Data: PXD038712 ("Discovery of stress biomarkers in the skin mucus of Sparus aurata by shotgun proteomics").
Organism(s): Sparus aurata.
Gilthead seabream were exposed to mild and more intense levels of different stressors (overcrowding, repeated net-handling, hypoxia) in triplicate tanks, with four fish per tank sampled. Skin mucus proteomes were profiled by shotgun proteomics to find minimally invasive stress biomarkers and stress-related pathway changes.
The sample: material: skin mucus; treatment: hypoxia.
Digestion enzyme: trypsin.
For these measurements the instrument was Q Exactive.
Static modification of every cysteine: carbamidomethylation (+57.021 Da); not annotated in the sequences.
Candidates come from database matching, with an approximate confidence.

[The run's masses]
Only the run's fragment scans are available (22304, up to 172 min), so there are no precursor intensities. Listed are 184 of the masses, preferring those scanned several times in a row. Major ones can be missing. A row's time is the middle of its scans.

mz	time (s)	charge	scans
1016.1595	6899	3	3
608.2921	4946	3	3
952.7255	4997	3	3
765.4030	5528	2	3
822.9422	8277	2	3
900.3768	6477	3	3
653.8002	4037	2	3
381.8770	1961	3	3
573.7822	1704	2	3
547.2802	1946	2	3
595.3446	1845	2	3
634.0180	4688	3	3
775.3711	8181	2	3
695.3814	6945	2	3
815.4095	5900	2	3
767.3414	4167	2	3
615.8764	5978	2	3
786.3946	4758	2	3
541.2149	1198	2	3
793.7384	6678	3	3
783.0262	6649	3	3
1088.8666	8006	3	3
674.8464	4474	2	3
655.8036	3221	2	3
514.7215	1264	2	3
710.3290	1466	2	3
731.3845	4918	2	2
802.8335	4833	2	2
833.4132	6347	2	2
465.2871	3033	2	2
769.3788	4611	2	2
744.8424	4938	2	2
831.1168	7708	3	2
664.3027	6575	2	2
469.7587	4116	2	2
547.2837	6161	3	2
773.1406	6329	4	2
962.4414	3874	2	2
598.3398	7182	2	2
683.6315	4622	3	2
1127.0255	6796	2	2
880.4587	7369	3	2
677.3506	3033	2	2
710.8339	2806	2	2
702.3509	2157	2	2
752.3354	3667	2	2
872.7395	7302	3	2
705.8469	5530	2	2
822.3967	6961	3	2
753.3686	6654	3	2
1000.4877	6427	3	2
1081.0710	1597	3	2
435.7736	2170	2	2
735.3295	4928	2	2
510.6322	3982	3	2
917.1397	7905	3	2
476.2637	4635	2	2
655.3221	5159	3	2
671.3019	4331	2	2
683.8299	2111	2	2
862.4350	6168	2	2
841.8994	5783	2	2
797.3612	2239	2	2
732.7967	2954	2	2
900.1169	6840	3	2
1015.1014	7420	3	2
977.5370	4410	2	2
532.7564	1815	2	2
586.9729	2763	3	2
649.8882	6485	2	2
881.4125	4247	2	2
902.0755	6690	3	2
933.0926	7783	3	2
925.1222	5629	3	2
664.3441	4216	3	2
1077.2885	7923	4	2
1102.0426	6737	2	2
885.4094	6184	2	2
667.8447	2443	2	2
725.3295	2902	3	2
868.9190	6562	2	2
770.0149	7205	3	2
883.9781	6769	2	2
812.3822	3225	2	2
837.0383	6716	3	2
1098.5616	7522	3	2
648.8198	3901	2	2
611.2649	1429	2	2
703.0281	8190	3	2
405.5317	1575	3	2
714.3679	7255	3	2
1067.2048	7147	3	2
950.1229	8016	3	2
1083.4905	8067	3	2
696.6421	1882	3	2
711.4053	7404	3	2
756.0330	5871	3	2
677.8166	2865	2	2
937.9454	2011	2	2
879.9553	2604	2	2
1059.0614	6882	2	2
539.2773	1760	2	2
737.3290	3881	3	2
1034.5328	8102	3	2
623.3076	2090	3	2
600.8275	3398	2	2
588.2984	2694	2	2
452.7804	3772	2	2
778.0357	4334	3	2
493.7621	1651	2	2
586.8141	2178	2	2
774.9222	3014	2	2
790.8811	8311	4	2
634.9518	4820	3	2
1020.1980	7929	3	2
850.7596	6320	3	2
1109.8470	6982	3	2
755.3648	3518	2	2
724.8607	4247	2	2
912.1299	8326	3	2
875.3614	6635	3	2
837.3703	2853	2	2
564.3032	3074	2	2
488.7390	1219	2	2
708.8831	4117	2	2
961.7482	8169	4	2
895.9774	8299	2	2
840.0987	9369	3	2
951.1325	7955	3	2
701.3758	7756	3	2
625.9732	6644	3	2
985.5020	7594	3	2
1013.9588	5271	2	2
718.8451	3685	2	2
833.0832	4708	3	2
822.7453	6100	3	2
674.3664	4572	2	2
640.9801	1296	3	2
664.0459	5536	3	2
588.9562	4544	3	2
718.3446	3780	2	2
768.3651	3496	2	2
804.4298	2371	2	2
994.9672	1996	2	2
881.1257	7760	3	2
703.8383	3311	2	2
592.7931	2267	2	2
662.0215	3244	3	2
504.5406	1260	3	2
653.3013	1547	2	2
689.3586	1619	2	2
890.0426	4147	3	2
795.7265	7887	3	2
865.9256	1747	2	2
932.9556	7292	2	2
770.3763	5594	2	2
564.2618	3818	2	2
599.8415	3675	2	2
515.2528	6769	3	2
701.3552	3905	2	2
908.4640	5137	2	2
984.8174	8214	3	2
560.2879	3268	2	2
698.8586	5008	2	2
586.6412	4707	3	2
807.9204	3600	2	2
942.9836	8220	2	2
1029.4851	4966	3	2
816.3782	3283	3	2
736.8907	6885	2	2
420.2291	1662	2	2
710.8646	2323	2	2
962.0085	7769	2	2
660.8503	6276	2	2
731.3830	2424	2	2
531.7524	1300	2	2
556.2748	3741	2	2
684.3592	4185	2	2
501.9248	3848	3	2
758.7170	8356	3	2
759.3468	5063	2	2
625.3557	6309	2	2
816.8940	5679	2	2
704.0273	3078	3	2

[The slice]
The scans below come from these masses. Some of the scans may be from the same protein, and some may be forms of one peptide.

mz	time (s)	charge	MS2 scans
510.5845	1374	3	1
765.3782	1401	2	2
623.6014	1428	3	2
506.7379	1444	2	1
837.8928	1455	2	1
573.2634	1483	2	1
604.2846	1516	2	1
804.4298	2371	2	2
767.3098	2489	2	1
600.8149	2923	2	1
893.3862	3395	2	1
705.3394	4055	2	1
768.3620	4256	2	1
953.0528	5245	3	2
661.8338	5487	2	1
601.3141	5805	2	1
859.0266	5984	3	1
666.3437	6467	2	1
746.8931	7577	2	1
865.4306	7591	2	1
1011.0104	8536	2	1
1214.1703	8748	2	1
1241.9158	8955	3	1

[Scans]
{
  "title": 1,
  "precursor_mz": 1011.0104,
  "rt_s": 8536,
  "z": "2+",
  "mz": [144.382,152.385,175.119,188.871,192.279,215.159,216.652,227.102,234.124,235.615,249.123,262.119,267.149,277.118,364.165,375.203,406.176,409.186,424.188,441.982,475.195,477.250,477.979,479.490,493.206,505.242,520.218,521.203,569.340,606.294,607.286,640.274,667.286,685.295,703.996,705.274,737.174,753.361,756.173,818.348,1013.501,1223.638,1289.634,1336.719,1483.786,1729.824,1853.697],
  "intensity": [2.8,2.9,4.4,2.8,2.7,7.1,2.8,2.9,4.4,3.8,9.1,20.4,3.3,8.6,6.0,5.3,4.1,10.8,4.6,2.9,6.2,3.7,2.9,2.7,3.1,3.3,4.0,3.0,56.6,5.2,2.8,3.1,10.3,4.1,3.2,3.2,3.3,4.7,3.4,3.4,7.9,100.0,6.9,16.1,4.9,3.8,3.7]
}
Explained peaks:
175.119  y1 +R
569.340  y5
1013.501  y9
1223.638  y11 +PL
1336.719  y12 +L
1483.786  y13 +F
277.118  b2 +EF
424.188  b3 +F
685.295  b5 +NF
406.176  b3-H2O
520.218  b4-H2O
521.203  b4-NH3
667.286  b5-H2O
249.123  a2
234.124  int(FN-CO)
262.119  int(FN)
375.203  int(NFL)
409.186  int(FFN)
Possible sequences: {"EFFNFLPLSNQDPSPIR": "very high"}

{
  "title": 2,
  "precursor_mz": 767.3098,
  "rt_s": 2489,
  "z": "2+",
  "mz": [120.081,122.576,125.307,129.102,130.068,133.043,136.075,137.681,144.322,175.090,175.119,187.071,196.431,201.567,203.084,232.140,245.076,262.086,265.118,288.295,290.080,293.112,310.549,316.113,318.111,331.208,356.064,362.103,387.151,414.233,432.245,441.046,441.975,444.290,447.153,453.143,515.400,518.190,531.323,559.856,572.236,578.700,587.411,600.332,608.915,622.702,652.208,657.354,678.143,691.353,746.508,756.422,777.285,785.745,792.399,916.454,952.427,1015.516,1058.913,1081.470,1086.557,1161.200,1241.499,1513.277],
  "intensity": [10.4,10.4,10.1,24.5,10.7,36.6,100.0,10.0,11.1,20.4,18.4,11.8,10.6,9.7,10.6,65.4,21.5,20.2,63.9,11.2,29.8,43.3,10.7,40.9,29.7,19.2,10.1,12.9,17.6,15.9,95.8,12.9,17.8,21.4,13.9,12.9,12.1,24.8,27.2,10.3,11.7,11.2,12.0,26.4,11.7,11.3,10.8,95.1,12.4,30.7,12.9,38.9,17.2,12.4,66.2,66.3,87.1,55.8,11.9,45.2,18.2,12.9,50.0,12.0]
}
Explained peaks:
175.119  y1 +R
232.140  y2 +G
331.208  y3 +V
444.290  y4 +L
531.323  y5 +S
691.353  y6 +C
792.399  y7 +T
952.427  y8 +C
1081.470  y9 +E
1241.499  y10 +C
293.112  b2 +YE
453.143  b3 +C
265.118  a2
133.043  imm C(cam)
136.075  imm Y
Possible sequences: {"YECECTCSLVGR": "very high"}
Likely also present: MADEAVCVGPAPTSK/2 at m/z 766.86, with b2 203.084, b3 318.111, y4 432.245, b4 447.153, b5 518.190, y6 600.332, y7 657.354, y8 756.422, b7 777.285, y9 916.454, y10 1015.516, y11 1086.557

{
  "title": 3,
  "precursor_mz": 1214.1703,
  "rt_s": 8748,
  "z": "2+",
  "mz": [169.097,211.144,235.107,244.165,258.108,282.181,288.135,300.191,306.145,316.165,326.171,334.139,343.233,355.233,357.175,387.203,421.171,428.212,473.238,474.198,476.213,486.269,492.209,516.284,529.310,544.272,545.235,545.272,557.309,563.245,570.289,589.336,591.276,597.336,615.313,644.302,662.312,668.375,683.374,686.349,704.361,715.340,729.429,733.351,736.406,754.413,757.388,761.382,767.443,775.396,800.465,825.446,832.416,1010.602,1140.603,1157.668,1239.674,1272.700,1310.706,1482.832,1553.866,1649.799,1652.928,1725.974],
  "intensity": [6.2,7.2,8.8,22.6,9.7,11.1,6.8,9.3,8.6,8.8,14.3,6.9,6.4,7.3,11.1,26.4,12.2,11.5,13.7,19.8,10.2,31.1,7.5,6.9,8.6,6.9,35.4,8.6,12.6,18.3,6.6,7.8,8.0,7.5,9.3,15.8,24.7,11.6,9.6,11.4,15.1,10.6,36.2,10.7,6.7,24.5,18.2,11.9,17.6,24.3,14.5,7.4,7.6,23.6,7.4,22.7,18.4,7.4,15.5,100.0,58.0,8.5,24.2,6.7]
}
Explained peaks:
244.165  y2 +PK
343.233  y3 +V
729.429  y7
800.465  y8 +A
1010.602  y10 +PI
1157.668  y11 +F
1272.700  y12 +D
1482.832  y14 +PI
1553.866  y15 +A
1652.928  y16 +V
300.191  b3 +IVS
704.361  b7
775.396  b8 +A
282.181  b3-H2O
615.313  b6-H2O
686.349  b7-H2O
757.388  b8-H2O
169.097  int(AP)
211.144  int(PI)
235.107  int(SF)
258.108  int(ADA)
288.135  int(SFA-H2O)
306.145  int(SFA)
316.165  int(PAF)
326.171  int(PID)
334.139  int(FAD)
357.175  int(DAAV)
387.203  int(APAF)
421.171  int(SFAD)
473.238  int(PIDF)
486.269  int(PAFAV)
570.289  int(PIDFP)
597.336  int(PIAPAF)
683.374  int(PIDFPI)
Possible sequences: {"IVSFADAAVAPIDFPIAPAFAVPK": "very high"}

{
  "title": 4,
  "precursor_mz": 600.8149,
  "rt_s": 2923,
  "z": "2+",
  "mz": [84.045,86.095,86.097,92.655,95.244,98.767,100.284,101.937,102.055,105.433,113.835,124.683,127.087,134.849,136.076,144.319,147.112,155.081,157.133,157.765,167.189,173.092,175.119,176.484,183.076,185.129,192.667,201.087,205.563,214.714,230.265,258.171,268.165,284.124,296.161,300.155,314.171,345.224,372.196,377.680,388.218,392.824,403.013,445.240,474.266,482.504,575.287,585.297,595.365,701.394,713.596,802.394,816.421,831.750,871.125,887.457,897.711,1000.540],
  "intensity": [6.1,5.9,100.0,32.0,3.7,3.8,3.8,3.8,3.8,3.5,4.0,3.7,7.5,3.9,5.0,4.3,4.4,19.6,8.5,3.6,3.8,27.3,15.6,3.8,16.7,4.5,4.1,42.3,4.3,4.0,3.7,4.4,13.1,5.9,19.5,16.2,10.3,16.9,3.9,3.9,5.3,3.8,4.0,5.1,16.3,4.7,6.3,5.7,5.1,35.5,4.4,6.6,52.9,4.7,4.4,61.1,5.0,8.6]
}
Explained peaks:
175.119  y1 +R
345.224  y3 +GI
474.266  y4 +E
701.394  y6 +VQ
816.421  y7 +D
887.457  y8 +A
1000.540  y9 +I
201.087  b2 +EA
314.171  b3 +I
585.297  y5-NH3
183.076  b2-H2O
296.161  b3-H2O
102.055  a1
173.092  a2
157.133  int(AI-CO)
185.129  int(AI)
300.155  int(IAD)
84.045  imm E-H2O
86.097  imm L/I
Possible sequences: {"EAIADVQEGIR": "very high"}

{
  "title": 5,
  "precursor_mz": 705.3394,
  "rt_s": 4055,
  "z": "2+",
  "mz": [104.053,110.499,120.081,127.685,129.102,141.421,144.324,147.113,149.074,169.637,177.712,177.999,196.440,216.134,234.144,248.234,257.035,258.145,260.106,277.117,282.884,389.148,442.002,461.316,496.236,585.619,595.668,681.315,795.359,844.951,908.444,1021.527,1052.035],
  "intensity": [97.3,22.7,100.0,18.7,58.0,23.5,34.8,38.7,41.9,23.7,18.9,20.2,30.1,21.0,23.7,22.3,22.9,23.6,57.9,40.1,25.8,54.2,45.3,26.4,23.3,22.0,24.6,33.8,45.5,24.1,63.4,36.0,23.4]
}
Explained peaks:
147.113  y1 +K
234.144  y2 +S
496.236  y4 +DF
681.315  y6 +GQ
795.359  y7 +N
908.444  y8 +L
1021.527  y9 +L
260.106  b2 +MQ
389.148  b3 +E
129.102  y1-H2O
216.134  y2-H2O
104.053  imm M
120.081  imm F
Possible sequences: {"MQELLNGQDFSK": "very high"}

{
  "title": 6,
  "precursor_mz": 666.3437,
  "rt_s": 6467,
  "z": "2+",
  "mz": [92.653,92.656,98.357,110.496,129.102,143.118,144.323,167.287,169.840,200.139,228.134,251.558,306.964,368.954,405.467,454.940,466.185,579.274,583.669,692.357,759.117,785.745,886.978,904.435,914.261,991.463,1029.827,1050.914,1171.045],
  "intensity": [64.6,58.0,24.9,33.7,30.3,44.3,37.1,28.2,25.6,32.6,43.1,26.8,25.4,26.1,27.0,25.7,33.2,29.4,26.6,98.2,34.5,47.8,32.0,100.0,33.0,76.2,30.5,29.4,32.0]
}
Explained peaks:
466.185  y3 +MCR
579.274  y4 +I
692.357  y5 +L
904.435  y7 +PD
991.463  y8 +S
228.134  b3 +GLG
143.118  a2
200.139  a3
Possible sequences: {"GLGLSPDLIMCR": "very high"}

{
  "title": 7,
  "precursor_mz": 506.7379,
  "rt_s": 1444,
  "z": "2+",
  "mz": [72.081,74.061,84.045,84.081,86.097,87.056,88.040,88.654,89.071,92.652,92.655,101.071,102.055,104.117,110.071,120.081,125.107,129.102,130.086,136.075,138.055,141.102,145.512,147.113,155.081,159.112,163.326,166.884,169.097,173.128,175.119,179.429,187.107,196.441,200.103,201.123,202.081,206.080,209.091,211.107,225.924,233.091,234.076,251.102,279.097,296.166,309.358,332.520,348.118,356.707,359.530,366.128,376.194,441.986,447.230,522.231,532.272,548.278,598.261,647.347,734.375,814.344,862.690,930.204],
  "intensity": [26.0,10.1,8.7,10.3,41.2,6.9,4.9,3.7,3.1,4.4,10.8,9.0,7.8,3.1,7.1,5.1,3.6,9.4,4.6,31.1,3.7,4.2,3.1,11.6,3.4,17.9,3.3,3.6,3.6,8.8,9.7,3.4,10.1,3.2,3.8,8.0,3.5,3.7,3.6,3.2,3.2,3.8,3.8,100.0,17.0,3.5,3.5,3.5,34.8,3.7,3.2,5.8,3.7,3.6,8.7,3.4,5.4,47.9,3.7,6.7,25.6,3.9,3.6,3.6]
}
Explained peaks:
175.119  y1 +R
376.194  y3 +NS
447.230  y4 +A
548.278  y5 +T
647.347  y6 +V
734.375  y7 +S
279.097  b2 +DY
366.128  b3 +S
348.118  b3-H2O
88.040  a1
251.102  a2
159.112  int(SV-CO)
169.097  int(SV-H2O)
173.128  int(VT-CO)
187.107  int(SV)
201.123  int(VT)
202.081  int(NS)
72.081  imm V
74.061  imm T
87.056  imm N
136.075  imm Y
Possible sequences: {"DYSVTANSR": "very high"}

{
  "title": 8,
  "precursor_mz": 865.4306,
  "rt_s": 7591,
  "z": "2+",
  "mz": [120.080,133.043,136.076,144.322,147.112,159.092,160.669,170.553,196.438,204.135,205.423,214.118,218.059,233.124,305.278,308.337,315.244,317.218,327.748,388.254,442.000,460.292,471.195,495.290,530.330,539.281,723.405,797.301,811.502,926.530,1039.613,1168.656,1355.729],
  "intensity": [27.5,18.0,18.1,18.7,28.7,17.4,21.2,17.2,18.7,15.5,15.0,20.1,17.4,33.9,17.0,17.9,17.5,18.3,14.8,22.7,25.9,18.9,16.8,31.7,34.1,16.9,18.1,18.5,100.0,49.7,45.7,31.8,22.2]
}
Explained peaks:
147.112  y1 +K
204.135  y2 +G
317.218  y3 +L
388.254  y4 +A
530.330  y6 +AA
811.502  y9 +PAL
926.530  y10 +D
1039.613  y11 +L
1168.656  y12 +E
214.118  int(AAA)
218.059  int(GC)
495.290  int(PALAAA)
133.043  imm C(cam)
159.092  imm W
Possible sequences: {"ASGCWELDPALAAALGK": "very high"}

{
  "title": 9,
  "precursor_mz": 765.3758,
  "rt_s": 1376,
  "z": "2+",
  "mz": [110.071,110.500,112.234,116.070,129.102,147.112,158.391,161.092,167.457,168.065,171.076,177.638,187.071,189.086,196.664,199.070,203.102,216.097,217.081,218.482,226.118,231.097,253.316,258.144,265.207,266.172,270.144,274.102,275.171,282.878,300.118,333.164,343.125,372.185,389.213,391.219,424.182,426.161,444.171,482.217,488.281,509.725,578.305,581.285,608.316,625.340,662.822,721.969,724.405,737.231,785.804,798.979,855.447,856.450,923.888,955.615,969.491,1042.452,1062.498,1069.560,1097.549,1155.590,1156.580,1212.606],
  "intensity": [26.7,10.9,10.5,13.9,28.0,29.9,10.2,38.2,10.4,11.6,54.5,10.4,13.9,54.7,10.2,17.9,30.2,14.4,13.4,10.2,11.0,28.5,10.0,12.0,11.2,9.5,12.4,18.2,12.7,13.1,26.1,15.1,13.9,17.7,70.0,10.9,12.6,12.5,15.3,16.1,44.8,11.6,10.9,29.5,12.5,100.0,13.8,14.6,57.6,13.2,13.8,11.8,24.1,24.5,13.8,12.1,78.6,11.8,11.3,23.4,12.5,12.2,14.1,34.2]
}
Explained peaks:
147.112  y1 +K
275.171  y2 +Q
389.213  y3 +N
488.281  y4 +V
625.340  y5 +H
724.405  y6 +V
855.447  y7 +M
969.491  y8 +N
1155.590  y10 +SV
1212.606  y11 +G
189.086  b2 +TS
1042.452  b10
129.102  y1-H2O
258.144  y2-NH3
372.185  y3-NH3
608.316  y5-NH3
662.822  y12-NH3++
171.076  b2-H2O
300.118  b3-H2O
444.171  b5-H2O
161.092  a2
187.071  int(EG)
199.070  int(SE-H2O)
217.081  int(SE)
274.102  int(SEG)
482.217  int(NMVH)
110.071  imm H
856.450  y7 iso1
Possible sequences: {"TSEGSVNMVHVNQK": "very high"}

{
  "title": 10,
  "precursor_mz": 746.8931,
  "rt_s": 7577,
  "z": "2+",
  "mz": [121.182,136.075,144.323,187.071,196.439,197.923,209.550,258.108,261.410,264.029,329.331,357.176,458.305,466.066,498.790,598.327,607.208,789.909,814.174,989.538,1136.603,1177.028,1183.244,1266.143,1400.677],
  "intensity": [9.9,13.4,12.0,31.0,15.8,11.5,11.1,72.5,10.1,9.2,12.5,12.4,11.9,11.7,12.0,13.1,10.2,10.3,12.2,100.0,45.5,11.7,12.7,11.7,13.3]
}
Explained peaks:
989.538  y8
1136.603  y9 +F
187.071  b2 +DA
258.108  b3 +A
357.176  b4 +V
Possible sequences: {"DAAVFPIQVEFTR": "high"}

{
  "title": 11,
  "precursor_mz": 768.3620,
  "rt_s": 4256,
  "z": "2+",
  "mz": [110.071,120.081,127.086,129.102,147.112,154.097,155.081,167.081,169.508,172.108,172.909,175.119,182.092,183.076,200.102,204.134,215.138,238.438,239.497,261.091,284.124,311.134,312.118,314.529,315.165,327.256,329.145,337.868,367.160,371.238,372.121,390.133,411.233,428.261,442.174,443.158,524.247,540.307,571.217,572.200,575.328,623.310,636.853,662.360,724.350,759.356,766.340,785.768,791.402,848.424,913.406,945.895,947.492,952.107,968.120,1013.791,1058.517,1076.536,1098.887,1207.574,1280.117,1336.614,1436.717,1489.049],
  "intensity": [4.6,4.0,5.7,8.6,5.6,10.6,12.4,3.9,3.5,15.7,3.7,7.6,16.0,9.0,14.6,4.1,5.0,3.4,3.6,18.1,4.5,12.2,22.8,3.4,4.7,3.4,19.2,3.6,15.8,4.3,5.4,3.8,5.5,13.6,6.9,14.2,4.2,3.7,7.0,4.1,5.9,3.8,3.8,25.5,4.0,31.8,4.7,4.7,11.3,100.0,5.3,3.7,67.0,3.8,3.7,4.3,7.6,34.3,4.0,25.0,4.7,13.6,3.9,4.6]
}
Explained peaks:
175.119  y1 +R
371.238  y3 +PV
428.261  y4 +G
575.328  y5 +F
662.360  y6 +S
791.402  y7 +E
848.424  y8 +G
947.492  y9 +V
1076.536  y10 +E
1207.574  y11 +M
1336.614  y12 +E
200.102  b2 +QA
329.145  b3 +E
411.233  y4-NH3
1058.517  y10-H2O
182.092  b2-H2O
183.076  b2-NH3
311.134  b3-H2O
312.118  b3-NH3
442.174  b4-H2O
443.158  b4-NH3
571.217  b5-H2O
572.200  b5-NH3
172.108  a2
759.356  p-H2O++
127.086  int(GP-CO)
155.081  int(GP)
261.091  int(EM)
372.121  int(EME-H2O)
390.133  int(EME)
120.081  imm F
Possible sequences: {"QAEMEVGESFGPVR": "moderate"}

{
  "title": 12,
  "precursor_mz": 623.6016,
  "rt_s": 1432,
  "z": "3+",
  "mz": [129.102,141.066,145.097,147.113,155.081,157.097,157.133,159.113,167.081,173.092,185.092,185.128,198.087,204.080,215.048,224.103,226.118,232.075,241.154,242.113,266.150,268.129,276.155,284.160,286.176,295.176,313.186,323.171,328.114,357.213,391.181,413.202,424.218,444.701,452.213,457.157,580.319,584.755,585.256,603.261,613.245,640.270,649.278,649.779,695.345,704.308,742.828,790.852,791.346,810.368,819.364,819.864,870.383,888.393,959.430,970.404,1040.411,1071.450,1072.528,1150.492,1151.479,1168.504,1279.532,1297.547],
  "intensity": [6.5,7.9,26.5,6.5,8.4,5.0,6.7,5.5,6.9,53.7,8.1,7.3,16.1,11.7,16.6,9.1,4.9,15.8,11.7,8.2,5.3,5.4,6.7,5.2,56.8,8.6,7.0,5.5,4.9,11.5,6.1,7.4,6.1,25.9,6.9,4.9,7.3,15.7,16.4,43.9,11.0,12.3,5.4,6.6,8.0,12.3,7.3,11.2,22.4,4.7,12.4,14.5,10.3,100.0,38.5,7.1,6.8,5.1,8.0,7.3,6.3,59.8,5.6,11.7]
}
Explained peaks:
147.113  y1 +K
424.218  y3 +YN
580.319  y4 +R
695.345  y5 +D
810.368  y6 +D
970.404  y7 +C
1071.450  y8 +T
1168.504  y9 +P
584.755  y9++
1297.547  y10 +E
649.278  y10++
790.852  y13++ +PSV
819.364  y14++ +G
232.075  b2 +AC
129.102  y1-H2O
1150.492  y9-H2O
1151.479  y9-NH3
1279.532  y10-H2O
640.270  y10-H2O++
204.080  a2
224.103  int(GPS-H2O)
242.113  int(GPS)
266.150  int(PSV-H2O)
284.160  int(PSV)
413.202  int(PSVE)
585.256  y9++ iso1
649.779  y10++ iso1
819.864  y14++ iso1
Possible sequences: {"ACGPSVEPTCDDRYNK": "very high"}
Likely also present: TAIAPSTPDDEK/2 at m/z 622.80, with b2 173.092, y2 276.155, b3 286.176, b4 357.213, y3 391.181, y5 603.261, y6 704.308, y7 791.346, y8 888.393, y9 959.430

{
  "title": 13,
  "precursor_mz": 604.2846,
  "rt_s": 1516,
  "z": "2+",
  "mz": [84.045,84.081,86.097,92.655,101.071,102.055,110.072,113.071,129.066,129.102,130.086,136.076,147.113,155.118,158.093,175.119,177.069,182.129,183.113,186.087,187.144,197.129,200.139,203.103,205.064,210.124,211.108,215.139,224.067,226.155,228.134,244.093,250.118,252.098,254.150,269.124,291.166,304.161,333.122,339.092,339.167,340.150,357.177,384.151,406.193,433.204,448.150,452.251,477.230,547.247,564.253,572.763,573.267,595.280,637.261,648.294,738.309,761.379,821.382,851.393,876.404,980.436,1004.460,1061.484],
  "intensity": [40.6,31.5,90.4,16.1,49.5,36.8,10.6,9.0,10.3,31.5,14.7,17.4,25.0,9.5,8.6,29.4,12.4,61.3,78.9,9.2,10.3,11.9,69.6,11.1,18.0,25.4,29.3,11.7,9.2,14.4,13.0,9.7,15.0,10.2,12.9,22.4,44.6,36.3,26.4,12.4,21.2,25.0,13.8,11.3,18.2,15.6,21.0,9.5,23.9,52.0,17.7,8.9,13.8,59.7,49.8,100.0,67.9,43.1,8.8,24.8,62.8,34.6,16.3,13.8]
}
Explained peaks:
147.113  y1 +K
291.166  y3 +GS
406.193  y4 +D
477.230  y5 +A
637.261  y6 +C
738.309  y7 +T
851.393  y8 +L
980.436  y9 +E
228.134  b2 +QV
357.177  b3 +E
129.102  y1-H2O
130.086  y1-NH3
1061.484  y10-H2O
210.124  b2-H2O
211.108  b2-NH3
339.167  b3-H2O
340.150  b3-NH3
452.251  b4-H2O
101.071  a1
200.139  a2
595.280  p-H2O++
187.144  int(LT-CO)
197.129  int(LT-H2O)
215.139  int(LT)
244.093  int(ADG)
84.045  imm E-H2O
84.081  imm K-NH3
86.097  imm L/I
102.055  imm E
Possible sequences: {"QVELTCADGSK": "very high"}
Likely also present: M[+15.9949]GQDLTNEER/2 at m/z 604.76, with y1 175.119, b2 205.064, y2 304.161, b3 333.122, y3 433.204, b4 448.150, y4 547.247, y5 648.294, y6 761.379, y7 876.404, y8 1004.460

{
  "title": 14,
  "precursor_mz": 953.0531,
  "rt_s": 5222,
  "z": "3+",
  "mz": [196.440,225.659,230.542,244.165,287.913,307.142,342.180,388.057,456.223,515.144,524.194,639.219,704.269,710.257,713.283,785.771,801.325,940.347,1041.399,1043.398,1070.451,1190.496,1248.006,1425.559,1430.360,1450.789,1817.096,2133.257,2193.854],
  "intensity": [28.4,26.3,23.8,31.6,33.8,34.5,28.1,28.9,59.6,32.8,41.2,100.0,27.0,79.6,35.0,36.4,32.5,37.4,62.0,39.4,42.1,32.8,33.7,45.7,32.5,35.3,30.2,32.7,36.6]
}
Explained peaks:
307.142  y2 +CK
524.194  y4 +GC
639.219  y5 +N[+0.9840]
710.257  y6 +A
940.347  y8 +TE
1041.399  y9 +T
1425.559  y13
713.283  y13++
1248.006  y22++
801.325  b7-NH3
342.180  int(PPF)
456.223  int(PPFN)
Possible sequences: {"TTCPPFNPLDCEPGTETTEAN[+0.9840]GCCK": "high"}

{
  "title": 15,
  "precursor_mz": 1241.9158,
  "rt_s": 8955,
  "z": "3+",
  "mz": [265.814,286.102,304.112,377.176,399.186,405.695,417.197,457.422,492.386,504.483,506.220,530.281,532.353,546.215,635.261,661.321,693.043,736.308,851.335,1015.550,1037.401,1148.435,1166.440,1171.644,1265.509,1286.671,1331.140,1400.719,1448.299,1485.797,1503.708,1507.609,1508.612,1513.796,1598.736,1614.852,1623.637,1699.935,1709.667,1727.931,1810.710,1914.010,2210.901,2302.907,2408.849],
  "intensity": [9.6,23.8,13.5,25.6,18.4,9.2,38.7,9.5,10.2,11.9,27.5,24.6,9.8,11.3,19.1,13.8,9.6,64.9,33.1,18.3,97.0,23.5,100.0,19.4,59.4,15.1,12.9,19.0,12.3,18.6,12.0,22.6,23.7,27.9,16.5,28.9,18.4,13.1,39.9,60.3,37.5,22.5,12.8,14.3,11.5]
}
Explained peaks:
377.176  y3 +SRD
506.220  y4 +E
635.261  y5 +E
736.308  y6 +T
851.335  y7 +D
1037.401  y9 +GE
1166.440  y10 +E
1265.509  y11 +V
1507.609  y13 +NQ
1709.667  y15 +SD
1810.710  y16 +T
304.112  b3 +DST
417.197  b4 +L
530.281  b5 +I
661.321  b6 +M
1015.550  b9 +QLL
1171.644  b10 +R
1286.671  b11 +D
1400.719  b12 +N
1513.796  b13 +L
1614.852  b14 +T
1727.931  b15 +L
1914.010  b16 +W
1148.435  y10-H2O
286.102  b3-H2O
399.186  b4-H2O
1485.797  a13
1699.935  a15
1508.612  y13 iso1
Possible sequences: {"DSTLIMQLLRDNLTLWTSDNQVEGEDTEESRD": "very high"}

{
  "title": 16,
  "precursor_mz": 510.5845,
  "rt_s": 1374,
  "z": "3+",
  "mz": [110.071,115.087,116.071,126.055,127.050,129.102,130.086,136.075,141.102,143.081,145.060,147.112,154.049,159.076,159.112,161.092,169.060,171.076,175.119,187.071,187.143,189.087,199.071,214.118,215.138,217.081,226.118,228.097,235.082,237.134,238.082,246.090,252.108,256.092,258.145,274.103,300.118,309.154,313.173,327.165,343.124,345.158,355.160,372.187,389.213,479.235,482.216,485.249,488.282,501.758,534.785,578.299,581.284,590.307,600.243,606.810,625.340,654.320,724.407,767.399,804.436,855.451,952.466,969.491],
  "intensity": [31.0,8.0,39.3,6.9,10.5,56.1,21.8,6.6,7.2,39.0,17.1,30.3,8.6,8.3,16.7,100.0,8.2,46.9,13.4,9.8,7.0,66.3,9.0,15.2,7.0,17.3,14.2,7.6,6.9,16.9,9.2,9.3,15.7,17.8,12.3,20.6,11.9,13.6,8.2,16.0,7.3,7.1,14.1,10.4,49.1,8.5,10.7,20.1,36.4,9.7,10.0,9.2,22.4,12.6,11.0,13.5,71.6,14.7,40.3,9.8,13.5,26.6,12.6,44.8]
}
Same neutral mass as scan 9, at another charge and at about the same time. Shared peaks include scan 9's b2, y1, y3, y4, y5, y6, y7 and y8.
Explained peaks:
147.112  y1 +K
389.213  y3 +NQ
488.282  y4 +V
625.340  y5 +H
313.173  y5++
724.407  y6 +V
855.451  y7 +M
969.491  y8 +N
485.249  y8++
534.785  y9++ +V
578.299  y10++ +S
606.810  y11++ +G
189.087  b2 +TS
129.102  y1-H2O
130.086  y1-NH3
258.145  y2-NH3
372.187  y3-NH3
952.466  y8-NH3
171.076  b2-H2O
300.118  b3-H2O
161.092  a2
127.050  int(GS-H2O)
145.060  int(GS)
159.076  int(EG-CO)
169.060  int(EG-H2O)
187.071  int(EG)
199.071  int(SE-H2O)
214.118  int(VN)
217.081  int(SE)
237.134  int(VH)
246.090  int(NM)
256.092  int(SEG-H2O)
274.103  int(SEG)
345.158  int(VNM)
479.235  int(HVNQ)
482.216  int(NMVH)
110.071  imm H
Possible sequences: {"TSEGSVNMVHVNQK": "very high"}

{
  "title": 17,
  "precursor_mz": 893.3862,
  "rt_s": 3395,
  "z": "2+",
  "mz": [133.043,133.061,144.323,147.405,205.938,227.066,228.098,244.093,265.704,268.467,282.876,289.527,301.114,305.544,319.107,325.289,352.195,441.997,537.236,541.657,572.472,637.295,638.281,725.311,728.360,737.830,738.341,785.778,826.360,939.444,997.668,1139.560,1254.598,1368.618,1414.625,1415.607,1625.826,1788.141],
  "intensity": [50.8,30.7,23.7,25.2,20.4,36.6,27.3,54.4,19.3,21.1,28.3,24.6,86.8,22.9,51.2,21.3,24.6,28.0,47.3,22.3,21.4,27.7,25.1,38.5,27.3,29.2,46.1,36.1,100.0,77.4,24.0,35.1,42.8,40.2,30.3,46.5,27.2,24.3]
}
Explained peaks:
537.236  y4
638.281  y5 +T
725.311  y6 +S
826.360  y7 +T
939.444  y8 +L
1139.560  y10 +SL
1254.598  y11 +D
1414.625  y12 +C
244.093  b2 +DQ
301.114  b3 +G
227.066  b2-NH3
133.043  imm C(cam)
Possible sequences: {"DQGACDSLLTSTCETK": "very high"}

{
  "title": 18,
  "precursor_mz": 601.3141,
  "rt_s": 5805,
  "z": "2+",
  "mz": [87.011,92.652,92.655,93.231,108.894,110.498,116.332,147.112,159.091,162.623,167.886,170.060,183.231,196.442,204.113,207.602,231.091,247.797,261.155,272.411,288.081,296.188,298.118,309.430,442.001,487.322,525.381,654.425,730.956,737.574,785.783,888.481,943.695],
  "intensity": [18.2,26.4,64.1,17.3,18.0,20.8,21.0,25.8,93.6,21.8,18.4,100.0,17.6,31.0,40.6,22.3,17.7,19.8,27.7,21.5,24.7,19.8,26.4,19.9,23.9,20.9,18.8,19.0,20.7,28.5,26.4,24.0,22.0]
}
Explained peaks:
147.112  y1 +K
261.155  y2 +N
487.322  y4 +LL
298.118  b2-NH3
288.081  int(DGD)
159.091  imm W
Possible sequences: {"WQLDGDLLNK": "high"}

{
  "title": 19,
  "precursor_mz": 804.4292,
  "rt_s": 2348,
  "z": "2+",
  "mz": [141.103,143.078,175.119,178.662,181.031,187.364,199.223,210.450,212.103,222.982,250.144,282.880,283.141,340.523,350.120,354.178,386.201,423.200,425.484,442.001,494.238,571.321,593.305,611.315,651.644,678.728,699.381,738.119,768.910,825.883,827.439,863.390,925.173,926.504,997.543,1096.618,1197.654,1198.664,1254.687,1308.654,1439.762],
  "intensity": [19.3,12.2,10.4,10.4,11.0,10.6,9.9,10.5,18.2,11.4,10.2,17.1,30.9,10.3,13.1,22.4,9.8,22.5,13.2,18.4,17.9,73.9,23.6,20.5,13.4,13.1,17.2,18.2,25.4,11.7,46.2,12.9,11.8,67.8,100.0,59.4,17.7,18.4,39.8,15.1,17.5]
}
Explained peaks: none
Possible sequences: no confident match

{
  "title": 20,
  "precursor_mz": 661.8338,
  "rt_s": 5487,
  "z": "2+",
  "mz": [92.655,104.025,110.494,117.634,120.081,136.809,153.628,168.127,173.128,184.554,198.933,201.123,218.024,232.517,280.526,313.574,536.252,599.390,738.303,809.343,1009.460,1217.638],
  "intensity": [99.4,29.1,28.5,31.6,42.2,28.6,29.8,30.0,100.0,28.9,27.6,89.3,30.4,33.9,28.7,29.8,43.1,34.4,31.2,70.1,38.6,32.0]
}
Explained peaks:
536.252  y4
738.303  y6 +SD
809.343  y7 +A
1009.460  y9 +SL
201.123  b2 +SI
173.128  a2
Possible sequences: {"SIISLASDEMTR": "high"}

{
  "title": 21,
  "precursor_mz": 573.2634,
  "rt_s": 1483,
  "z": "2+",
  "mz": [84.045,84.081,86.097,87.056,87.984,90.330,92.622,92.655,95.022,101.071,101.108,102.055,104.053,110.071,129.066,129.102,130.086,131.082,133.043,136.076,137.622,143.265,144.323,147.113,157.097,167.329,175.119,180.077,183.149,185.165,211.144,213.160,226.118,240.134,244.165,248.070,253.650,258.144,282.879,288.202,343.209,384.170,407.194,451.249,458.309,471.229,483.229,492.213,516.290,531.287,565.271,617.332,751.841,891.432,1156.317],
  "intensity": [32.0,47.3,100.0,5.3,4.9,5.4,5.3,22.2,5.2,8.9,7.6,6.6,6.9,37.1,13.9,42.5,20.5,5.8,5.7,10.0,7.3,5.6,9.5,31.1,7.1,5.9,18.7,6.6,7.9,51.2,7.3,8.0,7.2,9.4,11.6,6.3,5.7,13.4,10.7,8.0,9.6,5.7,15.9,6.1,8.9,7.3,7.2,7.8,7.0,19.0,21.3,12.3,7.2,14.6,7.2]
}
Explained peaks: none
Possible sequences: unidentified

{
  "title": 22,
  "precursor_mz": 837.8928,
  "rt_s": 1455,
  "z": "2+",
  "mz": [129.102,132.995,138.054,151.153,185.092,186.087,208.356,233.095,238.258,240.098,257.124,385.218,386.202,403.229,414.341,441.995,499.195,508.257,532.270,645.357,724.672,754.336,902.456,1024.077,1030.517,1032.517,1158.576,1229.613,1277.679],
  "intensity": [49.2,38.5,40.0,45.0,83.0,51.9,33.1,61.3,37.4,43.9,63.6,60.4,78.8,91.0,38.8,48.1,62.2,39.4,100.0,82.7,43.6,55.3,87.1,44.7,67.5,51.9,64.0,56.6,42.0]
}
Explained peaks:
403.229  y3 +QQK
532.270  y4 +E
645.357  y5 +I
902.456  y7 +EQ
1030.517  y8 +Q
1158.576  y9 +Q
1229.613  y10 +A
129.102  y1-H2O
385.218  y3-H2O
386.202  y3-NH3
499.195  b5-H2O
233.095  a2
186.087  int(AN)
257.124  int(QQ)
Possible sequences: {"EMANAQQEQIEQQK": "very high"}

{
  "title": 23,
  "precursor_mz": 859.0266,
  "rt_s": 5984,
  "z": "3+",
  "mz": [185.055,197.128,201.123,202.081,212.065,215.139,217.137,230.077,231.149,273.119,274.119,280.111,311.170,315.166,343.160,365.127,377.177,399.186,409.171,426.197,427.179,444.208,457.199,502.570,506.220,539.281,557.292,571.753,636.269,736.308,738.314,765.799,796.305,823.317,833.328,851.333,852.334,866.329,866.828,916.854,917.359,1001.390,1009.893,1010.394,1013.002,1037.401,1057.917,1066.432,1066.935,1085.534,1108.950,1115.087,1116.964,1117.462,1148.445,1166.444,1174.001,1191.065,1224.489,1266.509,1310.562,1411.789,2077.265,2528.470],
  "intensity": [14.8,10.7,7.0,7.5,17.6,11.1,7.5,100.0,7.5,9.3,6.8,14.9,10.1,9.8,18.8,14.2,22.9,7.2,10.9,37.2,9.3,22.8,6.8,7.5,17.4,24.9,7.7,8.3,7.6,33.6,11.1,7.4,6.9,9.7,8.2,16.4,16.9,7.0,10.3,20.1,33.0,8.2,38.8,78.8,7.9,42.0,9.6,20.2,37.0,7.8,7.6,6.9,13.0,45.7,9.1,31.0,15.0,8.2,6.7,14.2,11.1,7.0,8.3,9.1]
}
Against scan 15, the neutral mass is about 1148.67 Da lighter. The peaks in common include scan 15's y3, y4, y6, y7, y9 and y10.
Explained peaks:
377.177  y3 +SRD
506.220  y4 +E
736.308  y6 +TE
851.333  y7 +D
1037.401  y9 +GE
1166.444  y10 +E
866.329  y15++
916.854  y16++ +T
1009.893  y17++ +W
1066.432  y18++ +L
1116.964  y19++ +T
230.077  b2 +DN
343.160  b3 +L
444.208  b4 +T
557.292  b5 +L
1310.562  b11
273.119  y2-NH3
833.328  y7-H2O
1057.917  y18-NH3++
212.065  b2-H2O
426.197  b4-H2O
427.179  b4-NH3
539.281  b5-H2O
202.081  a2
315.166  a3
197.128  int(LT-H2O)
215.139  int(LT)
852.334  y7 iso1
866.828  y15++ iso1
917.359  y16++ iso1
1010.394  y17++ iso1
1066.935  y18++ iso1
Possible sequences: {"DNLTLWTSDNQVEGEDTEESRD, carrying a sodium ion in place of a proton (+21.982 Da) at an undetermined site": "high"}

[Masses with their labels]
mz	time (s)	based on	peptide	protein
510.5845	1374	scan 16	TSEGSVNMVHVNQK	Uncharacterized protein (A0A671UBK6)
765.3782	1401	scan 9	TSEGSVNMVHVNQK	Uncharacterized protein (A0A671UBK6)
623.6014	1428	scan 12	ACGPSVEPTCDDRYNK	Uncharacterized protein (A0A671UBK6)
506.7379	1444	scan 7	DYSVTANSR	LDHA
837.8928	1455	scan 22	EMANAQQEQIEQQK	pleca
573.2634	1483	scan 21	unlabelled	-
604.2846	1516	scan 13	QVELTCADGSK	Uncharacterized protein (A0A671UBK6)
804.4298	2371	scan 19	unlabelled	-
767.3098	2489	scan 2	YECECTCSLVGR	Uncharacterized protein (A0A671UBK6)
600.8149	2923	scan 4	EAIADVQEGIR	AK2
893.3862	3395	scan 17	DQGACDSLLTSTCETK	FBLN1
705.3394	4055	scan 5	MQELLNGQDFSK	EHD1
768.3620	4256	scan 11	QAEMEVGESFGPVR (uncertain)	-
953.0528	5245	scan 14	TTCPPFNPLDCEPGTETTEAN[+0.9840]GCCK	Uncharacterized protein (A0A671UBK6)
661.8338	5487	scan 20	SIISLASDEMTR	mroh1
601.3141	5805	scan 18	WQLDGDLLNK	PSMD6
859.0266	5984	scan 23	DNLTLWTSDNQVEGEDTEESRD plus a sodium ion in place of a proton (+21.982 Da), site not determined	Tyrosine 3-monooxygenase/tryptophan 5-monooxygenase activation protein, beta polypeptide like (A0A671V5M6)
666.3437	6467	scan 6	GLGLSPDLIMCR	CTPS1
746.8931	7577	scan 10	DAAVFPIQVEFTR	HYOU1
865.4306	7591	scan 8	ASGCWELDPALAAALGK	a variant or close relative of von Willebrand factor A domain-containing protein 5A-like (A0A671W736)
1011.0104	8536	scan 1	EFFNFLPLSNQDPSPIR	PCCB
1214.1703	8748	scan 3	IVSFADAAVAPIDFPIAPAFAVPK	ACAT1
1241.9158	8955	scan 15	DSTLIMQLLRDNLTLWTSDNQVEGEDTEESRD	Tyrosine 3-monooxygenase/tryptophan 5-monooxygenase activation protein, beta polypeptide like (A0A671V5M6)

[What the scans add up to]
- Scans 2, 9, 12, 13, 14 and 16: 5 peptides of Uncharacterized protein (A0A671UBK6). These scans cover residues 134-145, 214-227, 422-437, 910-934 and 999-1009 of its 1041 residues.
- Scans 15 and 23: 2 peptides of Tyrosine 3-monooxygenase/tryptophan 5-monooxygenase activation protein, beta polypeptide like (LOC115567184, A0A671V5M6). These scans cover residues 217-248 of its 248 residues.